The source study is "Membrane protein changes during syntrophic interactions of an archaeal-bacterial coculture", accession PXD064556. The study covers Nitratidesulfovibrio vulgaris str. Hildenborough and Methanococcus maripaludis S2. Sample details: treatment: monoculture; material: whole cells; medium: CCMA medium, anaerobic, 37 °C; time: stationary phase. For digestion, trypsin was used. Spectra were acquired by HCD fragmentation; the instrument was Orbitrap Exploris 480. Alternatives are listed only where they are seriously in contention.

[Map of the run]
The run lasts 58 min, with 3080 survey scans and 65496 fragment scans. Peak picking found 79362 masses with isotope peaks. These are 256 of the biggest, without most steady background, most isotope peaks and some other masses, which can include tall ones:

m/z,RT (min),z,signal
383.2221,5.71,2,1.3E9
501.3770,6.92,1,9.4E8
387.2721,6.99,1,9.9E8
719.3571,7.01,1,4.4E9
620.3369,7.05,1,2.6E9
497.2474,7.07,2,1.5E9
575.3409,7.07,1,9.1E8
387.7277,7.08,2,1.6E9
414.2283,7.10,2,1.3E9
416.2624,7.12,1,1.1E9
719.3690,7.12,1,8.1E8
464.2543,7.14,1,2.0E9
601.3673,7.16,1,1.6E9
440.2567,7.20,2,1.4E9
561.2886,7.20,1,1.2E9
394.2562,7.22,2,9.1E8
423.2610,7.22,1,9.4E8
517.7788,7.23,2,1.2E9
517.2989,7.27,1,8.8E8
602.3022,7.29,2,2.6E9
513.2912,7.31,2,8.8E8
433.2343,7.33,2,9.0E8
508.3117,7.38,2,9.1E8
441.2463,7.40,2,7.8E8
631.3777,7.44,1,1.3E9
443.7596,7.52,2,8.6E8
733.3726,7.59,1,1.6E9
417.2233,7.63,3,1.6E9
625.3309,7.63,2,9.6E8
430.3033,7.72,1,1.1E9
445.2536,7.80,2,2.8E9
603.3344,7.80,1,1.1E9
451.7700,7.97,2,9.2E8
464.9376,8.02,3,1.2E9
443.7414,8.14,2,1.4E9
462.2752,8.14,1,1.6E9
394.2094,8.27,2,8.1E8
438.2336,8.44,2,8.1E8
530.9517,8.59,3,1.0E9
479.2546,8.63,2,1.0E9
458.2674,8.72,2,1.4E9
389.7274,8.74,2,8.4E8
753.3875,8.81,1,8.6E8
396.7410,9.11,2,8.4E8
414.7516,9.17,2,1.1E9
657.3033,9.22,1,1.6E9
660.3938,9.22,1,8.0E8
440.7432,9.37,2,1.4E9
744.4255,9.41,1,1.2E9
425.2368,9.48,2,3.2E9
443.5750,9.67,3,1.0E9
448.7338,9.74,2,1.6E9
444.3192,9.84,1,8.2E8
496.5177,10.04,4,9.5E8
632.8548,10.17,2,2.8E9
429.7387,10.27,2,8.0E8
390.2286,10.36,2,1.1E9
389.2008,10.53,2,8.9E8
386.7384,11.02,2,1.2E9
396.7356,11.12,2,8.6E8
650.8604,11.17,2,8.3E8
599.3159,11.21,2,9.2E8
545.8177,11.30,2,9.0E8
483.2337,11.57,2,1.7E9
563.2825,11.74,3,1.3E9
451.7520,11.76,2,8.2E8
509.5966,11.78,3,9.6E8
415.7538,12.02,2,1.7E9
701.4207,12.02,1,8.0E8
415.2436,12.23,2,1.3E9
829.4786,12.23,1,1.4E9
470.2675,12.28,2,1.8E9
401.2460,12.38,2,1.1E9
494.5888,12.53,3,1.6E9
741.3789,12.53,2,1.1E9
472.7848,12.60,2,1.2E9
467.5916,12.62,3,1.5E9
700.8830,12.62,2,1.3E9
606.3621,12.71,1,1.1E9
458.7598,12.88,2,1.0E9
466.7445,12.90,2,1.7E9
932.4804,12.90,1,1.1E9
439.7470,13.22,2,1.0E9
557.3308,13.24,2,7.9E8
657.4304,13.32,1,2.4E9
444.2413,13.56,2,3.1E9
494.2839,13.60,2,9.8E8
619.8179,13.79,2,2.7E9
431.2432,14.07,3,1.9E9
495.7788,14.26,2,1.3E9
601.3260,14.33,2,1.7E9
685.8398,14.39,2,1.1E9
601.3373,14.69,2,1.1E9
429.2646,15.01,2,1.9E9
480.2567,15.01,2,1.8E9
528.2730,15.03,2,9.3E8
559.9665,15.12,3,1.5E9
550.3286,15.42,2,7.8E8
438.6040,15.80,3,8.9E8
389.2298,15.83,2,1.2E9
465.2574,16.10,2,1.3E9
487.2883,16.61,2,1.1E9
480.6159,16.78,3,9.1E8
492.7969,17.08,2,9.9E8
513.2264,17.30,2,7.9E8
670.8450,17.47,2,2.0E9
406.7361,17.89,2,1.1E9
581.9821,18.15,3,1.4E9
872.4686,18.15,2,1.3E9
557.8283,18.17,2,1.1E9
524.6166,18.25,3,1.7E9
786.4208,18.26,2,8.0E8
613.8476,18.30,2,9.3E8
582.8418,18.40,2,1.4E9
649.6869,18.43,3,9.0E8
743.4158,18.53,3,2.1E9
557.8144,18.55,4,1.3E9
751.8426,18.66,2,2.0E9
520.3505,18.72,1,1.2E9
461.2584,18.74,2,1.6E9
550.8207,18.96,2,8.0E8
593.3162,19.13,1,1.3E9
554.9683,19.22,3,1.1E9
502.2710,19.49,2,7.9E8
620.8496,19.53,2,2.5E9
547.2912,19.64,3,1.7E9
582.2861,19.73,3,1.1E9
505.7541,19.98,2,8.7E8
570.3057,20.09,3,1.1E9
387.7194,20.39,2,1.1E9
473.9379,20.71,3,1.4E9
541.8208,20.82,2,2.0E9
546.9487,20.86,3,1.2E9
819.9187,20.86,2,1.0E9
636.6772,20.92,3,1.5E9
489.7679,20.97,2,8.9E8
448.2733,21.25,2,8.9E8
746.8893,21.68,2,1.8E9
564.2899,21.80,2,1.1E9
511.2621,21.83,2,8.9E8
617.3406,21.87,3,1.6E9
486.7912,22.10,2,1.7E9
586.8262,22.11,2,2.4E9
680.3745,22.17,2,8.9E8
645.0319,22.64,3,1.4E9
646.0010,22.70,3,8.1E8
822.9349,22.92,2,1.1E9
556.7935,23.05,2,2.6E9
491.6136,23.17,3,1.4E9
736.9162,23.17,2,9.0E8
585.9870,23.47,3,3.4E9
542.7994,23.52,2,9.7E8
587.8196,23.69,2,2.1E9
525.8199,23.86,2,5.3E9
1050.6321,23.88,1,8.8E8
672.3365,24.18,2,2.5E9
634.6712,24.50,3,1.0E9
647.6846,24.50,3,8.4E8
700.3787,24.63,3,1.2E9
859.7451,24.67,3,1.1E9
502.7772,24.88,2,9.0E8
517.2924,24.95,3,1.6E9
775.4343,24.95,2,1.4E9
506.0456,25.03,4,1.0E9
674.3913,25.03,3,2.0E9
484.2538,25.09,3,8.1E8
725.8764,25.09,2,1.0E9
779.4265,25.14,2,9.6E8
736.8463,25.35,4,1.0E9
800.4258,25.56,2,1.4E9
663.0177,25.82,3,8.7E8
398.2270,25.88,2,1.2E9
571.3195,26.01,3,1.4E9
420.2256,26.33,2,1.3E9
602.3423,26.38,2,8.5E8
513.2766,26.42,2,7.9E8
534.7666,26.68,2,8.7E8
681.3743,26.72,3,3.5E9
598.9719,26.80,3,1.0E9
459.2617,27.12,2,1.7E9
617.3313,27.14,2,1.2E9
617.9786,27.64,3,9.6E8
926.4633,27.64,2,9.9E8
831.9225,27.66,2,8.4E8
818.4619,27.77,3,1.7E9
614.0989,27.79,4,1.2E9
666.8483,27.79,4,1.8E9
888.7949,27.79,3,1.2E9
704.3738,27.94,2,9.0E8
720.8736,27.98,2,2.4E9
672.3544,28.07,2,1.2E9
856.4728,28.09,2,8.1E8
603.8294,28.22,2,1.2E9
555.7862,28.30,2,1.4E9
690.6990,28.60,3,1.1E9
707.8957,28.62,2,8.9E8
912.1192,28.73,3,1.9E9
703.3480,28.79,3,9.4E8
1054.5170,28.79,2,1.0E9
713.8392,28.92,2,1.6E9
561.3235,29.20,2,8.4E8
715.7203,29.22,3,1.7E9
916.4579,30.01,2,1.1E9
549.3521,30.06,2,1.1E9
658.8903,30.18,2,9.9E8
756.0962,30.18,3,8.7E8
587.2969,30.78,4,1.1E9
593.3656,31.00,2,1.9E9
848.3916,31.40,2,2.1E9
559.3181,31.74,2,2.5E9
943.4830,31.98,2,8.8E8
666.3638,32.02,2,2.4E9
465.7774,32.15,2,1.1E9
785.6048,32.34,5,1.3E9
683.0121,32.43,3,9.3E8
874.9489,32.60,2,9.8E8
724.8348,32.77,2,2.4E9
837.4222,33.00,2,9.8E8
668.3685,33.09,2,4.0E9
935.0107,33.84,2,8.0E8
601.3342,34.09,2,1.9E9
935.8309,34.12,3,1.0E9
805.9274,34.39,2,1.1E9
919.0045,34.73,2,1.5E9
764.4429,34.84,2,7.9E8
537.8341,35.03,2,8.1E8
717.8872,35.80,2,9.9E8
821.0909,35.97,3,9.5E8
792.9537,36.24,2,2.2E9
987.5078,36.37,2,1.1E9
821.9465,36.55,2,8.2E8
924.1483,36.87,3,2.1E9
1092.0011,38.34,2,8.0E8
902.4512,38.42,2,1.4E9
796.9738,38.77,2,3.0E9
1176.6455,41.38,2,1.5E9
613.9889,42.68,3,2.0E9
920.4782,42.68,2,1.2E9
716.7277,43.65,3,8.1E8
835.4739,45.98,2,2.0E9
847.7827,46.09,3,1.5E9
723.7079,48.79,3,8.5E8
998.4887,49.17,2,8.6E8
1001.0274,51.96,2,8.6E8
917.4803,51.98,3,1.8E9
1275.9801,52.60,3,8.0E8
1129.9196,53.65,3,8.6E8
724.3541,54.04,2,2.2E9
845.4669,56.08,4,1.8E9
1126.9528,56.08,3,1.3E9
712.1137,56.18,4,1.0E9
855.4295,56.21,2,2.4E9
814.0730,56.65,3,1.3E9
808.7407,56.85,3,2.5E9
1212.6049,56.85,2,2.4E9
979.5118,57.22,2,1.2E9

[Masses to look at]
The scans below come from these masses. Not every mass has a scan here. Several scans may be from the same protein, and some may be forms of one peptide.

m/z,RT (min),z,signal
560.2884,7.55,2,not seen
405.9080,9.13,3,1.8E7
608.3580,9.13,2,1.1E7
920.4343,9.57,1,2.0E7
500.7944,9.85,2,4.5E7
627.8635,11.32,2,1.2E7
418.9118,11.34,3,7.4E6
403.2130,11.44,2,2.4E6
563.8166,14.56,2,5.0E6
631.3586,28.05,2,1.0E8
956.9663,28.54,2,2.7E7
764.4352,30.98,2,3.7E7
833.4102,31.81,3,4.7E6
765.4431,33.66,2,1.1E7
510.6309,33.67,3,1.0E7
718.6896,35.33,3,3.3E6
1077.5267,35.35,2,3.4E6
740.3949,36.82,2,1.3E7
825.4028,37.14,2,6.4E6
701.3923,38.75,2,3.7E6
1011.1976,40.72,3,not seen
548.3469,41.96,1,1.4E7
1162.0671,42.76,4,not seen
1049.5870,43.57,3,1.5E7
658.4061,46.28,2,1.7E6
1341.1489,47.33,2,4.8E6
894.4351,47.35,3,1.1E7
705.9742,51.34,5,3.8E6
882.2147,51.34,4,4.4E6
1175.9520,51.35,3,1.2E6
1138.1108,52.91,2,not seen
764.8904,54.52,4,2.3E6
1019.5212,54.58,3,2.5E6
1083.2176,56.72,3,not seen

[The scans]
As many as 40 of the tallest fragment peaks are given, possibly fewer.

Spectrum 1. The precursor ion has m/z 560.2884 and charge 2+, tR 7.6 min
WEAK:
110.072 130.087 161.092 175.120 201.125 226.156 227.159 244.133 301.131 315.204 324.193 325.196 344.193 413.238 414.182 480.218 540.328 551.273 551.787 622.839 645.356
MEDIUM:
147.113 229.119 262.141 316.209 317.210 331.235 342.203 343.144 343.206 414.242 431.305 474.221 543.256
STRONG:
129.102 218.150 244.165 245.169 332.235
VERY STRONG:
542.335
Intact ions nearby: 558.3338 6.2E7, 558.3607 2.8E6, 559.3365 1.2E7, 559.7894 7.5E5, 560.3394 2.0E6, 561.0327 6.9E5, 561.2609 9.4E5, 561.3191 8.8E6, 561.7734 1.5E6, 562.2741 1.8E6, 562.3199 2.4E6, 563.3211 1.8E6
Candidate: no peptide assigned

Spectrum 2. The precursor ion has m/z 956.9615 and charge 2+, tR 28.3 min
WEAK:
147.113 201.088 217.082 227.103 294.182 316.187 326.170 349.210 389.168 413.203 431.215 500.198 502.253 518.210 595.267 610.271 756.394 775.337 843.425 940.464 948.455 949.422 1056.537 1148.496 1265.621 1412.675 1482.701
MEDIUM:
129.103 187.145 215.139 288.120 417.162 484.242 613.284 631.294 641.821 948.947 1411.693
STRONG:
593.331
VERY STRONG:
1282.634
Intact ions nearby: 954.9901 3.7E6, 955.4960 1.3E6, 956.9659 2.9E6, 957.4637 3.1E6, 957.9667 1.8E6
Candidate: TLTDAEPEVNSYPFTTK
Confidence: almost certain
Protein: ATP/GTP-binding site motif A (P-loop):Small GTP-binding protein domain (MMP0901, Q6LYT6)
Peak labels:
129.10: y1-H2O+
147.11: y1+
187.15: a2+
201.09: internal AE
215.14: b2+
217.08: internal TD
227.10: internal EP
288.12: internal TDA
316.19: b3+
326.17: internal PEV
349.21: y3+
413.20: b4-H2O+
417.16: internal TDAE
431.22: b4+
484.24: b5-H2O+
502.25: b5+
593.33: y5+
613.28: b6-H2O+
631.29: b6+
641.82: y11++
756.39: y6+
843.43: y7+
948.46: p-NH3++
1056.54: y9+
1282.63: y11+
1482.70: y13+

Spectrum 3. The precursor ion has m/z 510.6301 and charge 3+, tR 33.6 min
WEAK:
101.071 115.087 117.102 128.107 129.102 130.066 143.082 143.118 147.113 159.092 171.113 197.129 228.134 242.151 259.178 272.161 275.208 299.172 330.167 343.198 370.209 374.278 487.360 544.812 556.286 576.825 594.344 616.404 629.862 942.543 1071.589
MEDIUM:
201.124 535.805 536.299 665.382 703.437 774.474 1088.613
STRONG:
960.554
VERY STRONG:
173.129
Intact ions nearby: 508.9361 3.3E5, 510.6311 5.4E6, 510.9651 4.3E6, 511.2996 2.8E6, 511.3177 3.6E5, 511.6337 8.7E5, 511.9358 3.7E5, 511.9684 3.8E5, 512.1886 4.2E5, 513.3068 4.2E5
Candidate: SLAAVQWASEIVKK
Confidence: almost certain
Protein: ATP/GTP-binding site motif A (P-loop):Small GTP-binding protein domain (MMP0901, Q6LYT6)
Peak labels:
101.07: immonium Q
115.09: internal AA-CO
129.10: y1-H2O+
143.08: internal AA
143.12: internal AV-CO
147.11: y1+
159.09: immonium W
171.11: internal AV
173.13: a2+
201.12: b2+
228.13: internal VQ
242.15: internal AAV
272.16: b3+
275.21: y2+
299.17: internal AVQ
330.17: internal SEI
343.20: b4+
370.21: internal AAVQ
374.28: y3+
487.36: y4+
535.81: y9-H2O++
536.30: y9-NH3++
544.81: y9++
594.34: y10++
616.40: y5+
629.86: y11++
665.38: y12++
703.44: y6+
774.47: y7+
942.54: y8-H2O+
960.55: y8+
1071.59: y9-NH3+
1088.61: y9+

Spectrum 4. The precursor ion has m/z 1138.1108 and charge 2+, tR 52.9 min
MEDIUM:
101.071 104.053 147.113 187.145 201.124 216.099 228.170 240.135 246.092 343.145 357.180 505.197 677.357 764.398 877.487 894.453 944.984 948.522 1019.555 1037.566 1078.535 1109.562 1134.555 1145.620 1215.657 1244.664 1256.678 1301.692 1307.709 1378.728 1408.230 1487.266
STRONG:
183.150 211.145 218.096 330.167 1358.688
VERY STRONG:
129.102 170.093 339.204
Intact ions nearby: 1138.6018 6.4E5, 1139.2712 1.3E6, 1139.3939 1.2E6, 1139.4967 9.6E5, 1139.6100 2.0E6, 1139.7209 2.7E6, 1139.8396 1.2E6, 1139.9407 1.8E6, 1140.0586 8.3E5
Candidate: unknown

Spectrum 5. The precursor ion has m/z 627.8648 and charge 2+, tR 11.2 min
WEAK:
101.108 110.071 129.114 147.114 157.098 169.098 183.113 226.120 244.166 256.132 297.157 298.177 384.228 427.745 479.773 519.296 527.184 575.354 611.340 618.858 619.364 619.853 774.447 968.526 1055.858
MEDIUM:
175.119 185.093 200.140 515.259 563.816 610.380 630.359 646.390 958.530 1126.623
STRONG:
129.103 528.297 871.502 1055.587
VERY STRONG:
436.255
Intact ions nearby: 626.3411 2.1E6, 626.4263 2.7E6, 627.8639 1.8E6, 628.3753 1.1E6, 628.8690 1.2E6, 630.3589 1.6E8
Candidate: KAPSPQATSIVR
Confidence: almost certain
Protein: ATP/GTP-binding site motif A (P-loop):Small GTP-binding protein domain (MMP0901, Q6LYT6)
Peak labels:
101.11: a1+
129.11: immonium R
157.10: internal PS-CO
169.10: internal AP
175.12: y1+
183.11: b2-NH3+
185.09: internal PS
200.14: b2+
226.12: internal PQ
256.13: internal APS
297.16: internal PQA
384.23: b4+
427.75: y8-NH3++
436.26: y8++
479.77: y9++
519.30: y10-H2O++
528.30: y10++
563.82: y11++
575.35: y5+
618.86: p-H2O++
619.36: p-H2O++ 13C
646.39: y6+
774.45: y7+
871.50: y8+
958.53: y9+
1055.59: y10+
1126.62: y11+

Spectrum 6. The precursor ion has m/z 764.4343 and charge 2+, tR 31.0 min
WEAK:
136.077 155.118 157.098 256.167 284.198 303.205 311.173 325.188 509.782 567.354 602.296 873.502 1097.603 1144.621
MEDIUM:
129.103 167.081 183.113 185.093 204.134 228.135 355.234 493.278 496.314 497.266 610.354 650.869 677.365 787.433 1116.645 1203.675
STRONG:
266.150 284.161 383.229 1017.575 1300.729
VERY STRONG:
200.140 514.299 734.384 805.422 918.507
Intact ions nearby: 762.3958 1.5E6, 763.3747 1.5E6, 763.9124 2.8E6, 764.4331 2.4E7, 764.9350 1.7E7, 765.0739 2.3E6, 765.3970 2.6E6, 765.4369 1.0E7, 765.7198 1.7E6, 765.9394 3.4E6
Candidate: NLPSVVIAGYPNVGK
Confidence: almost certain
Protein: ATP/GTP-binding site motif A (P-loop):Small GTP-binding protein domain (MMP0901, Q6LYT6)
Peak labels:
129.10: y1-H2O+
136.08: immonium Y
157.10: internal VG
167.08: internal PS-H2O
185.09: internal PS
200.14: a2+
204.13: y2+
228.14: b2+
266.15: internal PSV-H2O
284.16: internal PSV
284.20: internal VIA
303.21: y3+
311.17: internal PNV
325.19: b3+
383.23: internal PSVV
493.28: b5-H2O+
496.31: internal PSVVI
514.30: y5+
567.35: internal PSVVIA
610.35: b6+
650.87: y13++
677.37: y6+
734.38: y7+
805.42: y8+
918.51: y9+
1017.58: y10+
1116.65: y11+
1203.68: y12+
1300.73: y13+

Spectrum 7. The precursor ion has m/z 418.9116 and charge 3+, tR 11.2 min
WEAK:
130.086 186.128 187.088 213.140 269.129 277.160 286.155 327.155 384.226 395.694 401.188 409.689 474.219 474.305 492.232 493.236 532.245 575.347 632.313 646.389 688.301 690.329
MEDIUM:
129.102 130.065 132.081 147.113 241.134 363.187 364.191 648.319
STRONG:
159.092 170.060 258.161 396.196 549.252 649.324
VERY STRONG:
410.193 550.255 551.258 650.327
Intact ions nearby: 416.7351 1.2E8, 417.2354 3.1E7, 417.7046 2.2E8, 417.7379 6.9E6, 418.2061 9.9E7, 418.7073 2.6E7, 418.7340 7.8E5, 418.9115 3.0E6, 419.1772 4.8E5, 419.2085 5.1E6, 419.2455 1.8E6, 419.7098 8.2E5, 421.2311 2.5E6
Same neutral mass as scan 5, in a different charge state and at about the same time. Shared peaks include scan 5's b4+, y5+ and y6+.
Candidate: KAPSPQATSIVR
Confidence: highly likely
Protein: ATP/GTP-binding site motif A (P-loop):Small GTP-binding protein domain (MMP0901, Q6LYT6)
Peak labels:
384.23: b4+
474.31: y4+
575.35: y5+
646.39: y6+

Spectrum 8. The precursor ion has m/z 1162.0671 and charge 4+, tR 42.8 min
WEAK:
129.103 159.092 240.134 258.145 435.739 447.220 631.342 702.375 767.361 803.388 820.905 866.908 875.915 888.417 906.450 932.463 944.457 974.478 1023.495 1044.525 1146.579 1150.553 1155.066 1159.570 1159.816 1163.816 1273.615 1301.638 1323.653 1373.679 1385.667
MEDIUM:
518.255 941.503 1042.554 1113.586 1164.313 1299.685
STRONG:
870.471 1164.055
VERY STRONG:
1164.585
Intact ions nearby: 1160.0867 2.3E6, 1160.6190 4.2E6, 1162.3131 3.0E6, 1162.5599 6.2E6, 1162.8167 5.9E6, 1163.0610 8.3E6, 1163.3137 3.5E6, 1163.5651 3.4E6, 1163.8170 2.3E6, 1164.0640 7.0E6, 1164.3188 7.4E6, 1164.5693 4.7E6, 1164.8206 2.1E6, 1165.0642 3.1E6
Candidate: no reliable match

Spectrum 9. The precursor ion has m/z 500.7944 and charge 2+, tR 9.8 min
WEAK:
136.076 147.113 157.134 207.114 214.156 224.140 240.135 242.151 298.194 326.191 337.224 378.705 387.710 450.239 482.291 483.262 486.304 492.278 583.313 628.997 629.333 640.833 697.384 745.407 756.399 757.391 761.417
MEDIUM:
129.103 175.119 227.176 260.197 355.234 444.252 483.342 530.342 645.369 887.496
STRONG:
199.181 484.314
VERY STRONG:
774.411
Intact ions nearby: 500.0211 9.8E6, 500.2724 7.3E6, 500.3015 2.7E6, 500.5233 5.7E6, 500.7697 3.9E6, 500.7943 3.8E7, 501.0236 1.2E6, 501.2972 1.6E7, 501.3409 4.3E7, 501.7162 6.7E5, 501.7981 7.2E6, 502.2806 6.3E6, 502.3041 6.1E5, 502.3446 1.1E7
Candidate: IIEDNKIR
Confidence: about even
Alternative assignments: LLEDKNLR - about even
More than one sequence is compatible with the scan.
Protein: ATP/GTP-binding site motif A (P-loop):Small GTP-binding protein domain (MMP0901, Q6LYT6), if the peptide is right
Peak labels under the best match:
175.12: y1+
199.18: a2+
227.18: b2+
378.71: y6-H2O++
387.71: y6++
444.25: y7++
492.28: p-NH3++
530.34: y4+
645.37: y5+
756.40: y6-H2O+
757.39: y6-NH3+
774.41: y6+
887.50: y7+

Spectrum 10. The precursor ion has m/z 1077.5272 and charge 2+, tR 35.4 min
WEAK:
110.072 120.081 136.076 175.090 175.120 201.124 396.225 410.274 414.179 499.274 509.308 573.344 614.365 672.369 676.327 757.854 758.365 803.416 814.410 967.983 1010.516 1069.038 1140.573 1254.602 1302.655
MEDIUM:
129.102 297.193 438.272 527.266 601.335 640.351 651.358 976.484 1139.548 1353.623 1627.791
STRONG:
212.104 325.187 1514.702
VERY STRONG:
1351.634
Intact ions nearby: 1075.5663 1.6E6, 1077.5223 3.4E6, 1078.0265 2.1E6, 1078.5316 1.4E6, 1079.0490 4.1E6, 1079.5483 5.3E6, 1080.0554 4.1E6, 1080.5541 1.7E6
Candidate: AMPNILYPDELMDKAYNR
Confidence: almost certain
Protein: ATP/GTP-binding site motif A (P-loop):Small GTP-binding protein domain (MMP0901, Q6LYT6)
Peak labels:
136.08: immonium Y
175.09: a2+
175.12: y1+
212.10: internal PN
325.19: internal PNI
414.18: b4+
438.27: internal PNIL
499.27: a5+
527.27: b5+
601.34: internal PNILY
640.35: b6+
651.36: y5+
676.33: y11++
757.85: y12++
803.42: b7+
967.98: y16-NH3++
976.48: y16++
1010.52: y8+
1139.55: y9+
1254.60: y10+
1351.63: y11+
1514.70: y12+
1627.79: y13+

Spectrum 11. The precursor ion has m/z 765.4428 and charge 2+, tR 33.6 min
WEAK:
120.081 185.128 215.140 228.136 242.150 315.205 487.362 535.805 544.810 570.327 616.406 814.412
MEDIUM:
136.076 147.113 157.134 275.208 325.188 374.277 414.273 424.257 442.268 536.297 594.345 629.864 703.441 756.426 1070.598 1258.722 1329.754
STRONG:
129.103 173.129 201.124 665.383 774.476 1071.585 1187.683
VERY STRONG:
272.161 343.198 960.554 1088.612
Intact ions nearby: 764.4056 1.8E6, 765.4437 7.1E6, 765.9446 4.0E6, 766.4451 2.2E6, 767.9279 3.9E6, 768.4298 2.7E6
The same neutral mass as scan 3, at another charge and at about the same time. Shared peaks include that scan's y6+, y7+, y8+, y9+, y9++, y10++, y11++ and y12++.
Candidate: SLAAVQWASEIVKK
Confidence: almost certain
Protein: ATP/GTP-binding site motif A (P-loop):Small GTP-binding protein domain (MMP0901, Q6LYT6)
Peak labels:
129.10: y1-H2O+
147.11: y1+
157.13: internal LA-CO
173.13: a2+
185.13: internal LA
201.12: b2+
228.14: internal VQ
242.15: internal AAV
272.16: b3+
275.21: y2+
315.21: a4+
325.19: b4-H2O+
343.20: b4+
374.28: y3+
414.27: a5+
424.26: b5-H2O+
442.27: b5+
487.36: y4+
535.81: y9-H2O++
536.30: y9-NH3++
544.81: y9++
570.33: b6+
594.35: y10++
616.41: y5+
629.86: y11++
665.38: y12++
703.44: y6+
774.48: y7+
960.55: y8+
1070.60: y9-H2O+
1071.59: y9-NH3+
1088.61: y9+
1187.68: y10+
1258.72: y11+
1329.75: y12+

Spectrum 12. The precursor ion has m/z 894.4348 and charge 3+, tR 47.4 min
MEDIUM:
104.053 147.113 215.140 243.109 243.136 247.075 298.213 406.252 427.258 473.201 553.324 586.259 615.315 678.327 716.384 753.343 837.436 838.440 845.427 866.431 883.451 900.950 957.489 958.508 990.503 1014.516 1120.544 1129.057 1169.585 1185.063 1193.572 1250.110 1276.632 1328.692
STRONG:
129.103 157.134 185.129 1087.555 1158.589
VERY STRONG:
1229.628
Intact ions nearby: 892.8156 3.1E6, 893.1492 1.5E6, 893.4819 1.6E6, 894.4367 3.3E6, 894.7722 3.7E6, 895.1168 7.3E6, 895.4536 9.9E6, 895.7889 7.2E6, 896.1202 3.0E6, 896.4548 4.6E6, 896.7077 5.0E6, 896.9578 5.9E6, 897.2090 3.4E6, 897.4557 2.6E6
Candidate: MDVDEIEGLDKLEEDLGEYEVLK
Confidence: about even
Protein: ATP/GTP-binding site motif A (P-loop):Small GTP-binding protein domain (MMP0901, Q6LYT6), if the peptide is right
Peak labels:
104.05: immonium M
129.10: y1-H2O+
147.11: y1+
247.08: b2+
837.44: y7+

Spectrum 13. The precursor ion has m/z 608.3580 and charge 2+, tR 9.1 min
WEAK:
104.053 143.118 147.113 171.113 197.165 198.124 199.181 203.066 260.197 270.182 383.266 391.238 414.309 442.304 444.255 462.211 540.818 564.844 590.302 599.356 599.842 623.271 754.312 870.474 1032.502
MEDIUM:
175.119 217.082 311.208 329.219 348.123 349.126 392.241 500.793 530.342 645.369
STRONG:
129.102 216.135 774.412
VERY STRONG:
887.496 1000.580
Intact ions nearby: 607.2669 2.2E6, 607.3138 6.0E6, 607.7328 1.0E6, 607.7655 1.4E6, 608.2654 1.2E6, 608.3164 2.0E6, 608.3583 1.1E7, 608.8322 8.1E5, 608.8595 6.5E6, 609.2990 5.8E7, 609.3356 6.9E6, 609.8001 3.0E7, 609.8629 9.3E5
Candidate: SKIIEDNKIR
Confidence: almost certain
Protein: ATP/GTP-binding site motif A (P-loop):Small GTP-binding protein domain (MMP0901, Q6LYT6)
Peak labels:
175.12: y1+
198.12: b2-H2O+
216.14: b2+
311.21: b3-H2O+
329.22: b3+
414.31: a4+
442.30: b4+
444.26: y7++
500.79: y8++
530.34: y4+
564.84: y9++
599.36: p-H2O++
599.84: p-NH3++
645.37: y5+
774.41: y6+
870.47: y7-NH3+
887.50: y7+
1000.58: y8+

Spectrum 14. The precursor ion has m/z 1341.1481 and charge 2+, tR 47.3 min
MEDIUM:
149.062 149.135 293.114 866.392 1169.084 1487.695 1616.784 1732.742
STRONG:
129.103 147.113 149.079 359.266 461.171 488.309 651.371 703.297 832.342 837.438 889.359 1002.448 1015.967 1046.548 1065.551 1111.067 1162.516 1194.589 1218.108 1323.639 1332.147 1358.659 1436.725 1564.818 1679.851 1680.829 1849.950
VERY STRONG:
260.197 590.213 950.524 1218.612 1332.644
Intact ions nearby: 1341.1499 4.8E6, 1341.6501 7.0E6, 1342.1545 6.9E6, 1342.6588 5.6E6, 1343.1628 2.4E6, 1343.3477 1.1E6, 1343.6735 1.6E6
Candidate: MDVDEIEGLDKLEEDLGEYEVLK
Confidence: almost certain
Protein: ATP/GTP-binding site motif A (P-loop):Small GTP-binding protein domain (MMP0901, Q6LYT6)
Peak labels:
129.10: y1-H2O+
147.11: y1+
260.20: y2+
293.11: internal EY
359.27: y3+
461.17: b4+
488.31: y4+
590.21: b5+
651.37: y5+
703.30: b6+
832.34: b7+
837.44: y7+
866.39: b15++
889.36: b8+
950.52: y8+
1002.45: b9+
1015.97: b18++
1046.55: y18++
1065.55: y9+
1111.07: y19++
1194.59: y10+
1218.11: y21++
1218.61: y21++ 13C
1323.64: y11+
1332.15: p-H2O++
1332.64: p-NH3++
1358.66: b12+
1436.73: y12+
1487.70: b13+
1564.82: y13+
1679.85: y14+
1849.95: y16+

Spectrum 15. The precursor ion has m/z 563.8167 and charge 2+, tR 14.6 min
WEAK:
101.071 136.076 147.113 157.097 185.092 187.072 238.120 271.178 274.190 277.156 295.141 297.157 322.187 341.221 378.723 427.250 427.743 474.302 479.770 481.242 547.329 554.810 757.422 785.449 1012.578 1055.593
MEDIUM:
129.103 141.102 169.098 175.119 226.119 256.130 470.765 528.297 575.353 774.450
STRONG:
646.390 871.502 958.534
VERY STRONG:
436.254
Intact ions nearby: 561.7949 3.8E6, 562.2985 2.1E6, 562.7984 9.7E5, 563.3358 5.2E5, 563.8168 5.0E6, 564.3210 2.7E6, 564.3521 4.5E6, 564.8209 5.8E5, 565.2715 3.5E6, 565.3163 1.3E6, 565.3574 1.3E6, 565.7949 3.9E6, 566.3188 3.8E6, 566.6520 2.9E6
Against scan 7, the neutral mass is about 128.09 Da lighter. The peaks in common include that scan's y4+, y5+ and y6+. Moved by the same mass: that scan's b4+ to 256.13 (b3+ here).
Candidate: APSPQATSIVR
Confidence: almost certain
Protein: ATP/GTP-binding site motif A (P-loop):Small GTP-binding protein domain (MMP0901, Q6LYT6)
Peak labels:
101.07: immonium Q
141.10: a2+
157.10: internal PS-CO
169.10: b2+
175.12: y1+
185.09: internal PS
226.12: internal PQ
238.12: b3-H2O+
256.13: b3+
274.19: y2+
297.16: internal PQA
378.72: y7-H2O++
427.25: y8-H2O++
427.74: y8-NH3++
436.25: y8++
470.77: y9-H2O++
474.30: y4+
479.77: y9++
481.24: b5+
528.30: y10++
554.81: p-H2O++
575.35: y5+
646.39: y6+
757.42: y7-NH3+
774.45: y7+
871.50: y8+
958.53: y9+
1055.59: y10+

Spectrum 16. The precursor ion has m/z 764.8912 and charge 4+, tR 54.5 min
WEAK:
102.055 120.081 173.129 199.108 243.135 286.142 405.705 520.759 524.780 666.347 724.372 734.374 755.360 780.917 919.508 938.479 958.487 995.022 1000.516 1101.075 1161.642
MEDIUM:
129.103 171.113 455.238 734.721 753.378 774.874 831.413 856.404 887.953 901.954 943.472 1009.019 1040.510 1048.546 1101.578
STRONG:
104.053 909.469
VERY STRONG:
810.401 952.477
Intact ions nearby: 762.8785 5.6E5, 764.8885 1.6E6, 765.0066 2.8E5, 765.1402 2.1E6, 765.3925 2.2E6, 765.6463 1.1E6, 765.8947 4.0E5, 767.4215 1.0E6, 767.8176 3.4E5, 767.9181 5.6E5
Candidate: TPSIDNLDPFYREILEIMVGSDEFKK
Confidence: highly likely
Protein: ATP/GTP-binding site motif A (P-loop):Small GTP-binding protein domain (MMP0901, Q6LYT6)
Peak labels:
102.06: immonium E
104.05: immonium M
120.08: immonium F
129.10: y1-H2O+
171.11: a2+
199.11: b2+
243.14: internal EI
286.14: b3+
405.71: y7++
455.24: y8++
520.76: y9++
666.35: y5+
753.38: y6+
774.87: b13++
810.40: y7+
831.41: b14++
856.40: b8+
887.95: b15++
909.47: y8+
943.47: b16-H2O++
952.48: b16++
1009.02: b17++
1040.51: y9+
1101.08: y18++
1101.58: y18++ 13C

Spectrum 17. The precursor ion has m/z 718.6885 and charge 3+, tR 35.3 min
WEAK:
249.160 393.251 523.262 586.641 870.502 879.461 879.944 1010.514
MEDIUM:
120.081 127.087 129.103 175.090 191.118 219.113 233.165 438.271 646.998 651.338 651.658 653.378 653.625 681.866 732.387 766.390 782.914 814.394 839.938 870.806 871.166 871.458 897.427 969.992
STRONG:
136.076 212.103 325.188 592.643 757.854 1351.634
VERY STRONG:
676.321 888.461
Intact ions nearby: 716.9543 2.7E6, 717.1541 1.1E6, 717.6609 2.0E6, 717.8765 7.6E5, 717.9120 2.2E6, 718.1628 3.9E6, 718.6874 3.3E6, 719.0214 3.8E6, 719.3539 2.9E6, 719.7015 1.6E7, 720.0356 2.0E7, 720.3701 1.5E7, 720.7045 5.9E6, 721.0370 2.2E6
Same neutral mass as scan 10, at another charge and at about the same time. The peaks in common include that scan's y8+, y11+, y11++ and y12++.
Candidate: AMPNILYPDELMDKAYNR
Confidence: highly likely
Protein: ATP/GTP-binding site motif A (P-loop):Small GTP-binding protein domain (MMP0901, Q6LYT6)
Peak labels:
136.08: immonium Y
175.09: a2+
325.19: internal PNI
438.27: internal PNIL
523.26: y4+
676.32: y11++
757.85: y12++
766.39: y6+
814.39: y13++
897.43: y7+
1010.51: y8+
1351.63: y11+

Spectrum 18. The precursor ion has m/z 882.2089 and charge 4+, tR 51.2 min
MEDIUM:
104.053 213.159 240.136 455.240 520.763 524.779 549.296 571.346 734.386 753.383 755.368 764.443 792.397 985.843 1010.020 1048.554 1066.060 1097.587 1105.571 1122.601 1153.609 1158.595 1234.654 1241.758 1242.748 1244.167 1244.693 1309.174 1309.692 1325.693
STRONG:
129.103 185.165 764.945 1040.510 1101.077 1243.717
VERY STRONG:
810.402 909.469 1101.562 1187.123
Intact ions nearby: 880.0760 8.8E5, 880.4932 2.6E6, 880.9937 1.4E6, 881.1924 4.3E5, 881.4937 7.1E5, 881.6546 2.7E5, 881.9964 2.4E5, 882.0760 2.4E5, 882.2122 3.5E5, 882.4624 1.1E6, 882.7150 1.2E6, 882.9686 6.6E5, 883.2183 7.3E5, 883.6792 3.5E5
Relative to scan 16, this peptide measures about 469.27 Da heavier. Shared peaks include that scan's y6+, y7+, y8+, y8++, y9+, y9++ and y18++. Shifted by that mass, divided by the ion's charge: that scan's b8+ to 1325.69 (b12+ here), b14++ to 1066.06 (b18++ here), b15++ to 1122.60 (b19++ here), b16++ to 1187.12 (b20++ here).
Candidate: IVEKTPSIDNLDPFYREILEIMVGSDEFKK
Confidence: highly likely
Protein: ATP/GTP-binding site motif A (P-loop):Small GTP-binding protein domain (MMP0901, Q6LYT6)
Peak labels:
104.05: immonium M
129.10: y1-H2O+
185.17: a2+
213.16: b2+
455.24: y8++
520.76: y9++
549.30: b10++
571.35: b5+
734.39: y18+++
753.38: y6+
792.40: y7-H2O+
810.40: y7+
909.47: y8+
985.84: y25+++
1040.51: y9+
1066.06: b18++
1097.59: b10+
1101.08: y18++
1122.60: b19++
1153.61: y10+
1158.60: y19++
1187.12: b20++
1234.65: b21-H2O++
1309.17: b22++
1325.69: b12+

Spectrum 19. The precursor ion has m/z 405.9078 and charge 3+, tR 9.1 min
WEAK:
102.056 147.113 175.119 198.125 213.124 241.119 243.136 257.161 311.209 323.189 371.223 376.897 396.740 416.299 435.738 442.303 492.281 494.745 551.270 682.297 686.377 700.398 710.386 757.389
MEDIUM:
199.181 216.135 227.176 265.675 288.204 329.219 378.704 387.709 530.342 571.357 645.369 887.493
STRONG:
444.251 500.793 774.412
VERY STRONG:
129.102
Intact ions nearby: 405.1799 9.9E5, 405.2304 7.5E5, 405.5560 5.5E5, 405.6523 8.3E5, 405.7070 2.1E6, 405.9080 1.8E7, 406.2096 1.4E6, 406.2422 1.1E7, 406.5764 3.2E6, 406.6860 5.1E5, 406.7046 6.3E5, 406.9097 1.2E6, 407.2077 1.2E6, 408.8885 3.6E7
The same neutral mass as scan 13, in a different charge state and at about the same time. The peaks in common include scan 13's b4+, y1+, y4+, y5+, y6+, y7+, y7++ and y8++.
Candidate: SKIIEDNKIR
Confidence: almost certain
Protein: ATP/GTP-binding site motif A (P-loop):Small GTP-binding protein domain (MMP0901, Q6LYT6)
Peak labels:
102.06: immonium E
175.12: y1+
198.13: b2-H2O+
199.18: internal II-CO
216.14: b2+
227.18: internal II
243.14: internal IE
257.16: y4-NH3++
265.68: y4++
288.20: y2+
311.21: b3-H2O+
323.19: y5++
329.22: b3+
376.90: y9+++
378.70: y6-H2O++
387.71: y6++
416.30: y3+
435.74: y7-NH3++
442.30: b4+
444.25: y7++
492.28: y8-NH3++
500.79: y8++
530.34: y4+
645.37: y5+
686.38: b6+
757.39: y6-NH3+
774.41: y6+
887.49: y7+

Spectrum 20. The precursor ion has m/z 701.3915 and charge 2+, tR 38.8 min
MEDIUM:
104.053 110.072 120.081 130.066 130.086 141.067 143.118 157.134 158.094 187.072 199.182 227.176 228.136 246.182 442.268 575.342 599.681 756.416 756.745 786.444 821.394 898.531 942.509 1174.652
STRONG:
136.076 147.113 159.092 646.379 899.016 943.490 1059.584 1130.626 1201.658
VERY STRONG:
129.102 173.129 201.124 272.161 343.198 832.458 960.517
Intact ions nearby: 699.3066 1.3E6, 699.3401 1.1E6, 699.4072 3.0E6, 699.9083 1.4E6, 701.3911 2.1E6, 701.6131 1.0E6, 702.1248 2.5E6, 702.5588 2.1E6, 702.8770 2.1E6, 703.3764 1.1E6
Relative to scan 3, this peptide measures about 128.10 Da lighter. The peaks in common include scan 3's b2+, b3+, b4+ and y1+. Shifted by that mass: scan 3's y3+ to 246.18 (y2+ here), y6+ to 575.34 (y5+ here), y7+ to 646.38 (y6+ here), y8+ to 832.46 (y7+ here), y9+ to 960.52 (y8+ here).
Candidate: SLAAVQWASEIVK
Confidence: almost certain
Protein: ATP/GTP-binding site motif A (P-loop):Small GTP-binding protein domain (MMP0901, Q6LYT6)
Peak labels:
129.10: y1-H2O+
130.09: y1-NH3+
147.11: y1+
159.09: immonium W
173.13: a2+
201.12: b2+
228.14: internal VQ
246.18: y2+
272.16: b3+
343.20: b4+
442.27: b5+
575.34: y5+
646.38: y6+
832.46: y7+
942.51: y8-H2O+
943.49: y8-NH3+
960.52: y8+
1059.58: y9+
1130.63: y10+
1201.66: y11+

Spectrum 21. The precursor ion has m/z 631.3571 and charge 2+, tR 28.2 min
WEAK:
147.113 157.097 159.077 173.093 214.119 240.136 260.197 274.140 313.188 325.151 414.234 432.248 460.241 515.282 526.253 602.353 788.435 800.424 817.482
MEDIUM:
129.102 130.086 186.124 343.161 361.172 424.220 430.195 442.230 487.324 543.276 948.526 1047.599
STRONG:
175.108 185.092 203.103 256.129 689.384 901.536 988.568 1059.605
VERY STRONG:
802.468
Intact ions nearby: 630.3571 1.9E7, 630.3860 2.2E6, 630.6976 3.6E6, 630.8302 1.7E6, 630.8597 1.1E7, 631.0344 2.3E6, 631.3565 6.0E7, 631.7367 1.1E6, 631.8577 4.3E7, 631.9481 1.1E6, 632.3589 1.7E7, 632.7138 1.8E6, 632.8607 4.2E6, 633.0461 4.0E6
Candidate: TTASVISDNLLK
Confidence: almost certain
Protein: ATP/GTP-binding site motif A (P-loop):Small GTP-binding protein domain (MMP0901, Q6LYT6)
Peak labels:
129.10: y1-H2O+
130.09: y1-NH3+
147.11: y1+
159.08: internal AS
173.09: internal TA
175.11: a2+
185.09: b2-H2O+
203.10: b2+
256.13: b3-H2O+
260.20: y2+
274.14: b3+
343.16: b4-H2O+
361.17: b4+
430.20: internal ISDN
432.25: a5+
442.23: b5-H2O+
460.24: b5+
487.32: y4+
602.35: y5+
689.38: y6+
802.47: y7+
901.54: y8+
988.57: y9+
1059.61: y10+

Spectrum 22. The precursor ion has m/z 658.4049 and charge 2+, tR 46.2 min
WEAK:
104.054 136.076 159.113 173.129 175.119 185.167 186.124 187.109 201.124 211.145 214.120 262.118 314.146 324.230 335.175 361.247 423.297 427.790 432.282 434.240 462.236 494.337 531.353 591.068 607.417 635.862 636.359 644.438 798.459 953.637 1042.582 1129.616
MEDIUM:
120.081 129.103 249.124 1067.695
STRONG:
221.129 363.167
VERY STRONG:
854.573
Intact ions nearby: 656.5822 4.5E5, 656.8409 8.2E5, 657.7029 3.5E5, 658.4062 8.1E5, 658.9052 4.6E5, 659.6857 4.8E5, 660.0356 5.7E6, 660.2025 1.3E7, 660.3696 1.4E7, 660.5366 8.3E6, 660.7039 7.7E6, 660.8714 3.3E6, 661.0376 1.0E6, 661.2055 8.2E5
Candidate: TFNVPILVALTK
Confidence: almost certain
Protein: ATP/GTP-binding site motif A (P-loop):Small GTP-binding protein domain (MMP0901, Q6LYT6)
Peak labels:
120.08: immonium F
129.10: y1-H2O+
186.12: internal NV-CO
211.15: internal PI
214.12: internal NV
221.13: a2+
249.12: b2+
262.12: internal FN
324.23: internal PIL
335.18: a3+
361.25: y3+
363.17: b3+
423.30: internal VPIL
427.79: y8++
432.28: y4+
434.24: a4+
462.24: b4+
494.34: internal PILVA
531.35: y5+
607.42: internal PILVAL
644.44: y6+
854.57: y8+
953.64: y9+
1067.70: y10+

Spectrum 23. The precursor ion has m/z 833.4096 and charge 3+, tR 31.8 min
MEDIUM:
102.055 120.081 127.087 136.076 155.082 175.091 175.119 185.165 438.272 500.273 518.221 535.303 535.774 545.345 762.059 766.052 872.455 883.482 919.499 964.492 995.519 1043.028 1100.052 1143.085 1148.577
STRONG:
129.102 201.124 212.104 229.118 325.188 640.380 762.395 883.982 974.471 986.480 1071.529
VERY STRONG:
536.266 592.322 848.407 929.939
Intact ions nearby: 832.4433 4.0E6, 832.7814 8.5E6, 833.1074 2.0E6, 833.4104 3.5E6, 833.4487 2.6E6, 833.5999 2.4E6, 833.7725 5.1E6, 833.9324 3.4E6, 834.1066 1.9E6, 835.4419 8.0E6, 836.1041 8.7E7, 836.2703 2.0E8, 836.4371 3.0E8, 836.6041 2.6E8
Compared with scan 17, the neutral mass is about 344.16 Da heavier. Moved by the same mass, divided by the ion's charge: scan 17's y11++ to 848.41 (y14++ here), y12++ to 929.94 (y15++ here), y13++ to 986.48 (y16++ here).
Candidate: AMPNILYPDELMDKAYNRSEK
Confidence: highly likely
Protein: ATP/GTP-binding site motif A (P-loop):Small GTP-binding protein domain (MMP0901, Q6LYT6)
Peak labels:
102.06: immonium E
129.10: y1-H2O+
136.08: immonium Y
175.09: a2+
325.19: internal PNI
438.27: internal PNIL
766.05: y19+++
848.41: y14++
929.94: y15++
986.48: y16++
995.52: y8+
1043.03: y17++
1100.05: y18++
1148.58: y19++

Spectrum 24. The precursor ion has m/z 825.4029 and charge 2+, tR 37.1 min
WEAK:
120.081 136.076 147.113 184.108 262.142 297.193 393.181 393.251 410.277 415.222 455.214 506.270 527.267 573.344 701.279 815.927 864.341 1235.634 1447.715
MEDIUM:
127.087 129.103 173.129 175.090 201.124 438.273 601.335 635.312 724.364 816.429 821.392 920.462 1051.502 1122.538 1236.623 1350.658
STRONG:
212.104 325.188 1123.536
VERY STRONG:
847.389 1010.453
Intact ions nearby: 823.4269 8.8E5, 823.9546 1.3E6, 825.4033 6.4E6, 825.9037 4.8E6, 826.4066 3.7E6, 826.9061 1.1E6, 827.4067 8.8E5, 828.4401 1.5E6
Relative to scan 10, this peptide measures about 504.25 Da lighter. Recurring here: scan 10's b5+. Shifted by that mass: scan 10's y5+ to 147.11 (y1+ here), y8+ to 506.27 (y4+ here), y9+ to 635.31 (y5+ here), y11+ to 847.39 (y7+ here), y12+ to 1010.45 (y8+ here).
Candidate: AMPNILYPDELMDK
Confidence: almost certain
Protein: ATP/GTP-binding site motif A (P-loop):Small GTP-binding protein domain (MMP0901, Q6LYT6)
Peak labels:
129.10: y1-H2O+
136.08: immonium Y
147.11: y1+
175.09: a2+
184.11: internal PN-CO
212.10: internal PN
262.14: y2+
325.19: internal PNI
393.18: y3+
438.27: internal PNIL
455.21: internal PDEL
506.27: y4+
527.27: b5+
601.34: internal PNILY
635.31: y5+
701.28: internal PDELMD
724.36: y12++
847.39: y7+
1010.45: y8+
1123.54: y9+
1236.62: y10+
1350.66: y11+
1447.72: y12+

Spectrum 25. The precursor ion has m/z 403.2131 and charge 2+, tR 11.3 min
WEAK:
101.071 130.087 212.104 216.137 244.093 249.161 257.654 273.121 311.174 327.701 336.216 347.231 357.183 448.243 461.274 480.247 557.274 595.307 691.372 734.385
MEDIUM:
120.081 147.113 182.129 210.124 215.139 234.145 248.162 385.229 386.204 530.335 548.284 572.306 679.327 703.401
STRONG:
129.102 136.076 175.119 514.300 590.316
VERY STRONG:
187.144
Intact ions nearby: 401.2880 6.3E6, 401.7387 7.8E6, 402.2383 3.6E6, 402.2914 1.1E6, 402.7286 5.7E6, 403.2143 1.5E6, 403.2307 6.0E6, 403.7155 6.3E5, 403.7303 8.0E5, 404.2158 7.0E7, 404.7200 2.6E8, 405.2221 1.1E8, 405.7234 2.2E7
Candidate: AGYPNVGK
Confidence: about even
Protein: ATP/GTP-binding site motif A (P-loop):Small GTP-binding protein domain (MMP0901, Q6LYT6), if the peptide is right
Peak labels:
101.07: a2+
129.10: y1-H2O+
130.09: y1-NH3+
136.08: immonium Y
147.11: y1+
257.65: y5++
311.17: internal PNV
514.30: y5+
734.39: y7+

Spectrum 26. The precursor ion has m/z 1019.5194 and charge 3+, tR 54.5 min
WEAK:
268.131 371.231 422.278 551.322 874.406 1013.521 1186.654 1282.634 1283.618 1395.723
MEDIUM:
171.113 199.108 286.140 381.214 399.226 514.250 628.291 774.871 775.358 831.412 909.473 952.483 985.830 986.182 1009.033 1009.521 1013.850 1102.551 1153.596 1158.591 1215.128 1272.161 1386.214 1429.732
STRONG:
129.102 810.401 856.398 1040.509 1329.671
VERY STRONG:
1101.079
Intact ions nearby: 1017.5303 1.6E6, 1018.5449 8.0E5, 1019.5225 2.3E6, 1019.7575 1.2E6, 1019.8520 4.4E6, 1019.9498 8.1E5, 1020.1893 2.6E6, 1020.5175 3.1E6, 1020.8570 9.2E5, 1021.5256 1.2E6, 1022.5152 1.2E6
Same neutral mass as scan 16, at another charge and at about the same time. Shared peaks include scan 16's b13++, b14++, b16++, b17++, y7+, y8+, y9+ and y18++.
Candidate: TPSIDNLDPFYREILEIMVGSDEFKK
Confidence: almost certain
Protein: ATP/GTP-binding site motif A (P-loop):Small GTP-binding protein domain (MMP0901, Q6LYT6)
Peak labels:
129.10: y1-H2O+
171.11: a2+
199.11: b2+
268.13: b3-H2O+
286.14: b3+
371.23: a4+
381.21: b4-H2O+
399.23: b4+
422.28: y3+
514.25: b5+
551.32: y4+
628.29: b6+
774.87: b13++
810.40: y7+
831.41: b14++
856.40: b8+
909.47: y8+
952.48: b16++
985.83: y25+++
1009.03: b17++
1013.52: p-H2O+++
1013.85: p-NH3+++
1040.51: y9+
1101.08: y18++
1153.60: y10+
1158.59: y19++
1215.13: y20++
1272.16: y21++
1282.63: y11+
1329.67: y22++
1386.21: y23++
1395.72: y12+
1429.73: y24++

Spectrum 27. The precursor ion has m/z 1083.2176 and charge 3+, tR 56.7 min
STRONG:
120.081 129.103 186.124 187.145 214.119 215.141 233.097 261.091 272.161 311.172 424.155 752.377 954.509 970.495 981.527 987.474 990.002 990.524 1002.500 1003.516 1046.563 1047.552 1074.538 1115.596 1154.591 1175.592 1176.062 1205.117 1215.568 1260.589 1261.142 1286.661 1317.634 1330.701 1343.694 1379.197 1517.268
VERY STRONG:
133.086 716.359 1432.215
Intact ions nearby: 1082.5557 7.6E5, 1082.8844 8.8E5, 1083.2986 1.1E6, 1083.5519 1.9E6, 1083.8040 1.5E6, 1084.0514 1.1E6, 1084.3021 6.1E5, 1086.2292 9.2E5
Candidate: unknown

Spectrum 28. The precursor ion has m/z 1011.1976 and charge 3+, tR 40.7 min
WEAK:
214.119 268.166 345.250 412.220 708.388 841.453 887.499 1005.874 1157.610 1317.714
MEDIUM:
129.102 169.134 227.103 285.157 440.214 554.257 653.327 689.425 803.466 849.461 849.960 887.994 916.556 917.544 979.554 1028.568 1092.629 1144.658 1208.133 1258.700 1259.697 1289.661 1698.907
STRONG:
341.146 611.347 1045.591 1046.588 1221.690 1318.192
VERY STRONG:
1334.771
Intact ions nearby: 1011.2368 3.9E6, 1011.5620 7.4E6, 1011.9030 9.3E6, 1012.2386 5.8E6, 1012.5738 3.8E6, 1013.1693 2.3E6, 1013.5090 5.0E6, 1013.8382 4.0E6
Candidate: GLNIGYTEEGIQIIDTPGVLDRPIYER
Confidence: about even
Protein: ATP/GTP-binding site motif A (P-loop):Small GTP-binding protein domain (MMP0901, Q6LYT6), if the peptide is right
Peak labels:
285.16: b3+
708.39: y12++
Probable co-eluting peptide: PVAALIREEIEIPENVNVEINGSTVVVK [z=3] - b3+ 268.17, y3+ 345.25, y8+ 803.47, b9+ 979.55, y10+ 1045.59, y11+ 1144.66, b11+ 1221.69, y12+ 1258.70, b12+ 1334.77

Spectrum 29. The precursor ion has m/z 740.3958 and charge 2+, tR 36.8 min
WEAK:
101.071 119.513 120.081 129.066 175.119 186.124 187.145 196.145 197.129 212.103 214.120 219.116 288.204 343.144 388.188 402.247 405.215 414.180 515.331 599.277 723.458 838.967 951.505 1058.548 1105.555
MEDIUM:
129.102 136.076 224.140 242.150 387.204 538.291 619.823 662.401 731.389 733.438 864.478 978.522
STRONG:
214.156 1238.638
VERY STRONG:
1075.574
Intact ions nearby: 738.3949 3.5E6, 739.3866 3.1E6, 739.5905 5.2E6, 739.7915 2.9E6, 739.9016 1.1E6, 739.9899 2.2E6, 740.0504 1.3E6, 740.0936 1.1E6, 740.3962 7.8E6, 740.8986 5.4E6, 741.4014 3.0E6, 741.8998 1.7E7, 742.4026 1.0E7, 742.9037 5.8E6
Candidate: QIYPNMAFLGVAR
Confidence: almost certain
Protein: ATP/GTP-binding site motif A (P-loop):Small GTP-binding protein domain (MMP0901, Q6LYT6)
Peak labels:
101.07: a1+
120.08: immonium F
136.08: immonium Y
175.12: y1+
212.10: internal PN
214.16: a2+
224.14: b2-H2O+
242.15: b2+
343.14: internal PNM
387.20: b3-H2O+
388.19: b3-NH3+
402.25: y4+
405.22: b3+
414.18: internal PNMA
515.33: y5+
538.29: y10++
619.82: y11++
662.40: y6+
731.39: p-H2O++
733.44: y7+
864.48: y8+
978.52: y9+
1058.55: y10-NH3+
1075.57: y10+
1238.64: y11+

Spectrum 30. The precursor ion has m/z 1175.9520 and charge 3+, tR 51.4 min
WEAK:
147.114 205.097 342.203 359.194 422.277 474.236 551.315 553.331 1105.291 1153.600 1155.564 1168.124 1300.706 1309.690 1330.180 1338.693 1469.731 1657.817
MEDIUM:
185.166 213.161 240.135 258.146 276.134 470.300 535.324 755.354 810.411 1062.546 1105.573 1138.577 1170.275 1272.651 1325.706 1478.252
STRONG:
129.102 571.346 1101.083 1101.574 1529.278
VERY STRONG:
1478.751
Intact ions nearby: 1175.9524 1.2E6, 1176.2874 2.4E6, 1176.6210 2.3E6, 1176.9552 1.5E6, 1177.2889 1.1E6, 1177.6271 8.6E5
Same neutral mass as scan 18, in a different charge state and at about the same time. The peaks in common include that scan's b2+, b5+, b12+, y7+, y10+ and y18++.
Candidate: IVEKTPSIDNLDPFYREILEIMVGSDEFKK
Confidence: highly likely
Protein: ATP/GTP-binding site motif A (P-loop):Small GTP-binding protein domain (MMP0901, Q6LYT6)
Peak labels:
129.10: y1-H2O+
147.11: y1+
185.17: a2+
213.16: b2+
342.20: b3+
359.19: internal EKT
422.28: y3+
470.30: b4+
551.32: y4+
553.33: b5-H2O+
571.35: b5+
810.41: y7+
1101.08: y18++
1153.60: y10+
1170.28: p-NH3+++
1325.71: b12+
1469.73: y25-NH3++
1478.25: y25++
1478.75: y25++ 13C

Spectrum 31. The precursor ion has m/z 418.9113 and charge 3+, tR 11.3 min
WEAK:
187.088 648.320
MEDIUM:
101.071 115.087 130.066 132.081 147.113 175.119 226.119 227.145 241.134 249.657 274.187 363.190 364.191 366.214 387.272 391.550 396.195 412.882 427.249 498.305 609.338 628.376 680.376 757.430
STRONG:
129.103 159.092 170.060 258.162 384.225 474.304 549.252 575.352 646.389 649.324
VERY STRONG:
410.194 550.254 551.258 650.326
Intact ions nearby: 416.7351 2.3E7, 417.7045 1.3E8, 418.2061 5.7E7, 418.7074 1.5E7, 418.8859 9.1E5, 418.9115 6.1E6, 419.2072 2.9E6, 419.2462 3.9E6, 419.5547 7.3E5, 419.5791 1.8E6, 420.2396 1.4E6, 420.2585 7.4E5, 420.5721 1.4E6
The same precursor as scan 7 and at about the same time. Recurring here: that scan's b4+, y4+, y5+ and y6+.
Candidate: KAPSPQATSIVR
Confidence: almost certain
Protein: ATP/GTP-binding site motif A (P-loop):Small GTP-binding protein domain (MMP0901, Q6LYT6)
Peak labels:
101.07: immonium Q
175.12: y1+
274.19: y2+
366.21: b4-H2O+
384.23: b4+
387.27: y3+
427.25: y8-H2O++
474.30: y4+
575.35: y5+
609.34: b6+
628.38: y6-H2O+
646.39: y6+
680.38: b7+

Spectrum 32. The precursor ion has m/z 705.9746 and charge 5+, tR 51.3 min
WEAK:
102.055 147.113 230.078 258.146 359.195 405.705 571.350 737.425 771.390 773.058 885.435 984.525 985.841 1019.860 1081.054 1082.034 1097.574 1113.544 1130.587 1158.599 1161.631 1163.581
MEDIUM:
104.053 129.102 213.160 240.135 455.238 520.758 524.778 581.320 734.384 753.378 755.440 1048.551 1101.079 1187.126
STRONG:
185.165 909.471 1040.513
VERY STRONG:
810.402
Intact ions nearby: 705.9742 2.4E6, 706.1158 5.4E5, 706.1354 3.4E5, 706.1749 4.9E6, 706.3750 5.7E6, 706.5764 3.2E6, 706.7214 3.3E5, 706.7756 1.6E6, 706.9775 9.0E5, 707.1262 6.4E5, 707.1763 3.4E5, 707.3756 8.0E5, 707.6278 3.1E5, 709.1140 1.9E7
Same neutral mass as scan 30, in a different charge state and at about the same time. Shared peaks include scan 30's b2+, b5+, y1+, y7+ and y18++.
Candidate: IVEKTPSIDNLDPFYREILEIMVGSDEFKK
Confidence: highly likely
Protein: ATP/GTP-binding site motif A (P-loop):Small GTP-binding protein domain (MMP0901, Q6LYT6)
Peak labels:
102.06: immonium E
104.05: immonium M
129.10: y1-H2O+
147.11: y1+
185.17: a2+
213.16: b2+
230.08: internal DN
240.14: internal EK-H2O
258.15: internal EK
359.20: internal EKT
405.71: y7++
455.24: y8++
520.76: y9++
571.35: b5+
734.38: y18+++
737.43: b7-H2O+
753.38: y6+
755.44: b7+
810.40: y7+
909.47: y8+
985.84: y25+++
1040.51: y9+
1097.57: b10+
1101.08: y18++
1158.60: y19++
1187.13: b20++

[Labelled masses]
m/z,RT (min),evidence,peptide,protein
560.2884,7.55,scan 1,unknown,-
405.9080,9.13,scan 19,SKIIEDNKIR,ATP/GTP-binding site motif A (P-loop):Small GTP-binding protein domain (Q6LYT6)
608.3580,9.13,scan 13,SKIIEDNKIR,ATP/GTP-binding site motif A (P-loop):Small GTP-binding protein domain (Q6LYT6)
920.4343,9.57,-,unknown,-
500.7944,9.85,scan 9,IIEDNKIR (only a guess),"ATP/GTP-binding site motif A (P-loop):Small GTP-binding protein domain (Q6LYT6), if the peptide is right"
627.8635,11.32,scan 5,KAPSPQATSIVR,ATP/GTP-binding site motif A (P-loop):Small GTP-binding protein domain (Q6LYT6)
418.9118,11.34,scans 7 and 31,KAPSPQATSIVR,ATP/GTP-binding site motif A (P-loop):Small GTP-binding protein domain (Q6LYT6)
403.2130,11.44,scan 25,AGYPNVGK (uncertain),"ATP/GTP-binding site motif A (P-loop):Small GTP-binding protein domain (Q6LYT6), if the peptide is right"
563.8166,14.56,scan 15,APSPQATSIVR,ATP/GTP-binding site motif A (P-loop):Small GTP-binding protein domain (Q6LYT6)
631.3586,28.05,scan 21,TTASVISDNLLK,ATP/GTP-binding site motif A (P-loop):Small GTP-binding protein domain (Q6LYT6)
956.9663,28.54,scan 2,TLTDAEPEVNSYPFTTK,ATP/GTP-binding site motif A (P-loop):Small GTP-binding protein domain (Q6LYT6)
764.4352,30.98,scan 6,NLPSVVIAGYPNVGK,ATP/GTP-binding site motif A (P-loop):Small GTP-binding protein domain (Q6LYT6)
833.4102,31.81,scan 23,AMPNILYPDELMDKAYNRSEK,ATP/GTP-binding site motif A (P-loop):Small GTP-binding protein domain (Q6LYT6)
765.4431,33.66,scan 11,SLAAVQWASEIVKK,ATP/GTP-binding site motif A (P-loop):Small GTP-binding protein domain (Q6LYT6)
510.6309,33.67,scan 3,SLAAVQWASEIVKK,ATP/GTP-binding site motif A (P-loop):Small GTP-binding protein domain (Q6LYT6)
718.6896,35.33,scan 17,AMPNILYPDELMDKAYNR,ATP/GTP-binding site motif A (P-loop):Small GTP-binding protein domain (Q6LYT6)
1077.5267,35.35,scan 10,AMPNILYPDELMDKAYNR,ATP/GTP-binding site motif A (P-loop):Small GTP-binding protein domain (Q6LYT6)
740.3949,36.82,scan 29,QIYPNMAFLGVAR,ATP/GTP-binding site motif A (P-loop):Small GTP-binding protein domain (Q6LYT6)
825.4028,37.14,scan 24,AMPNILYPDELMDK,ATP/GTP-binding site motif A (P-loop):Small GTP-binding protein domain (Q6LYT6)
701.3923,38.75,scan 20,SLAAVQWASEIVK,ATP/GTP-binding site motif A (P-loop):Small GTP-binding protein domain (Q6LYT6)
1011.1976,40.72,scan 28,GLNIGYTEEGIQIIDTPGVLDRPIYER (uncertain),"ATP/GTP-binding site motif A (P-loop):Small GTP-binding protein domain (Q6LYT6), if the peptide is right"
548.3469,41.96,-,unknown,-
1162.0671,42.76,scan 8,unknown,-
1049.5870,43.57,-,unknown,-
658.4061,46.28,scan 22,TFNVPILVALTK,ATP/GTP-binding site motif A (P-loop):Small GTP-binding protein domain (Q6LYT6)
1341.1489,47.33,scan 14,MDVDEIEGLDKLEEDLGEYEVLK,ATP/GTP-binding site motif A (P-loop):Small GTP-binding protein domain (Q6LYT6)
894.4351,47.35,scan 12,MDVDEIEGLDKLEEDLGEYEVLK (uncertain),"ATP/GTP-binding site motif A (P-loop):Small GTP-binding protein domain (Q6LYT6), if the peptide is right"
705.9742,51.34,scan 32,IVEKTPSIDNLDPFYREILEIMVGSDEFKK,ATP/GTP-binding site motif A (P-loop):Small GTP-binding protein domain (Q6LYT6)
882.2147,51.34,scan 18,IVEKTPSIDNLDPFYREILEIMVGSDEFKK,ATP/GTP-binding site motif A (P-loop):Small GTP-binding protein domain (Q6LYT6)
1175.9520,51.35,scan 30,IVEKTPSIDNLDPFYREILEIMVGSDEFKK,ATP/GTP-binding site motif A (P-loop):Small GTP-binding protein domain (Q6LYT6)
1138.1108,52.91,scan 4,unknown,-
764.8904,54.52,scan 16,TPSIDNLDPFYREILEIMVGSDEFKK,ATP/GTP-binding site motif A (P-loop):Small GTP-binding protein domain (Q6LYT6)
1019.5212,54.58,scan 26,TPSIDNLDPFYREILEIMVGSDEFKK,ATP/GTP-binding site motif A (P-loop):Small GTP-binding protein domain (Q6LYT6)
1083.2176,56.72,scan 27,unknown,-

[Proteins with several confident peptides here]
- Scans 2, 3, 5, 6, 7, 10, 11, 13, 14, 15, 16, 17, 18, 19, 20, 21, 22, 23, 24, 26, 29, 30, 31 and 32: 16 peptides of ATP/GTP-binding site motif A (P-loop):Small GTP-binding protein domain (MMP0901, Q6LYT6). These scans cover residues 12-32, 49-114, 125-136, 149-161, 172-186, 192-208 and 280-314 of its 345 residues. Scans 9, 12, 25 and 28 may belong here too.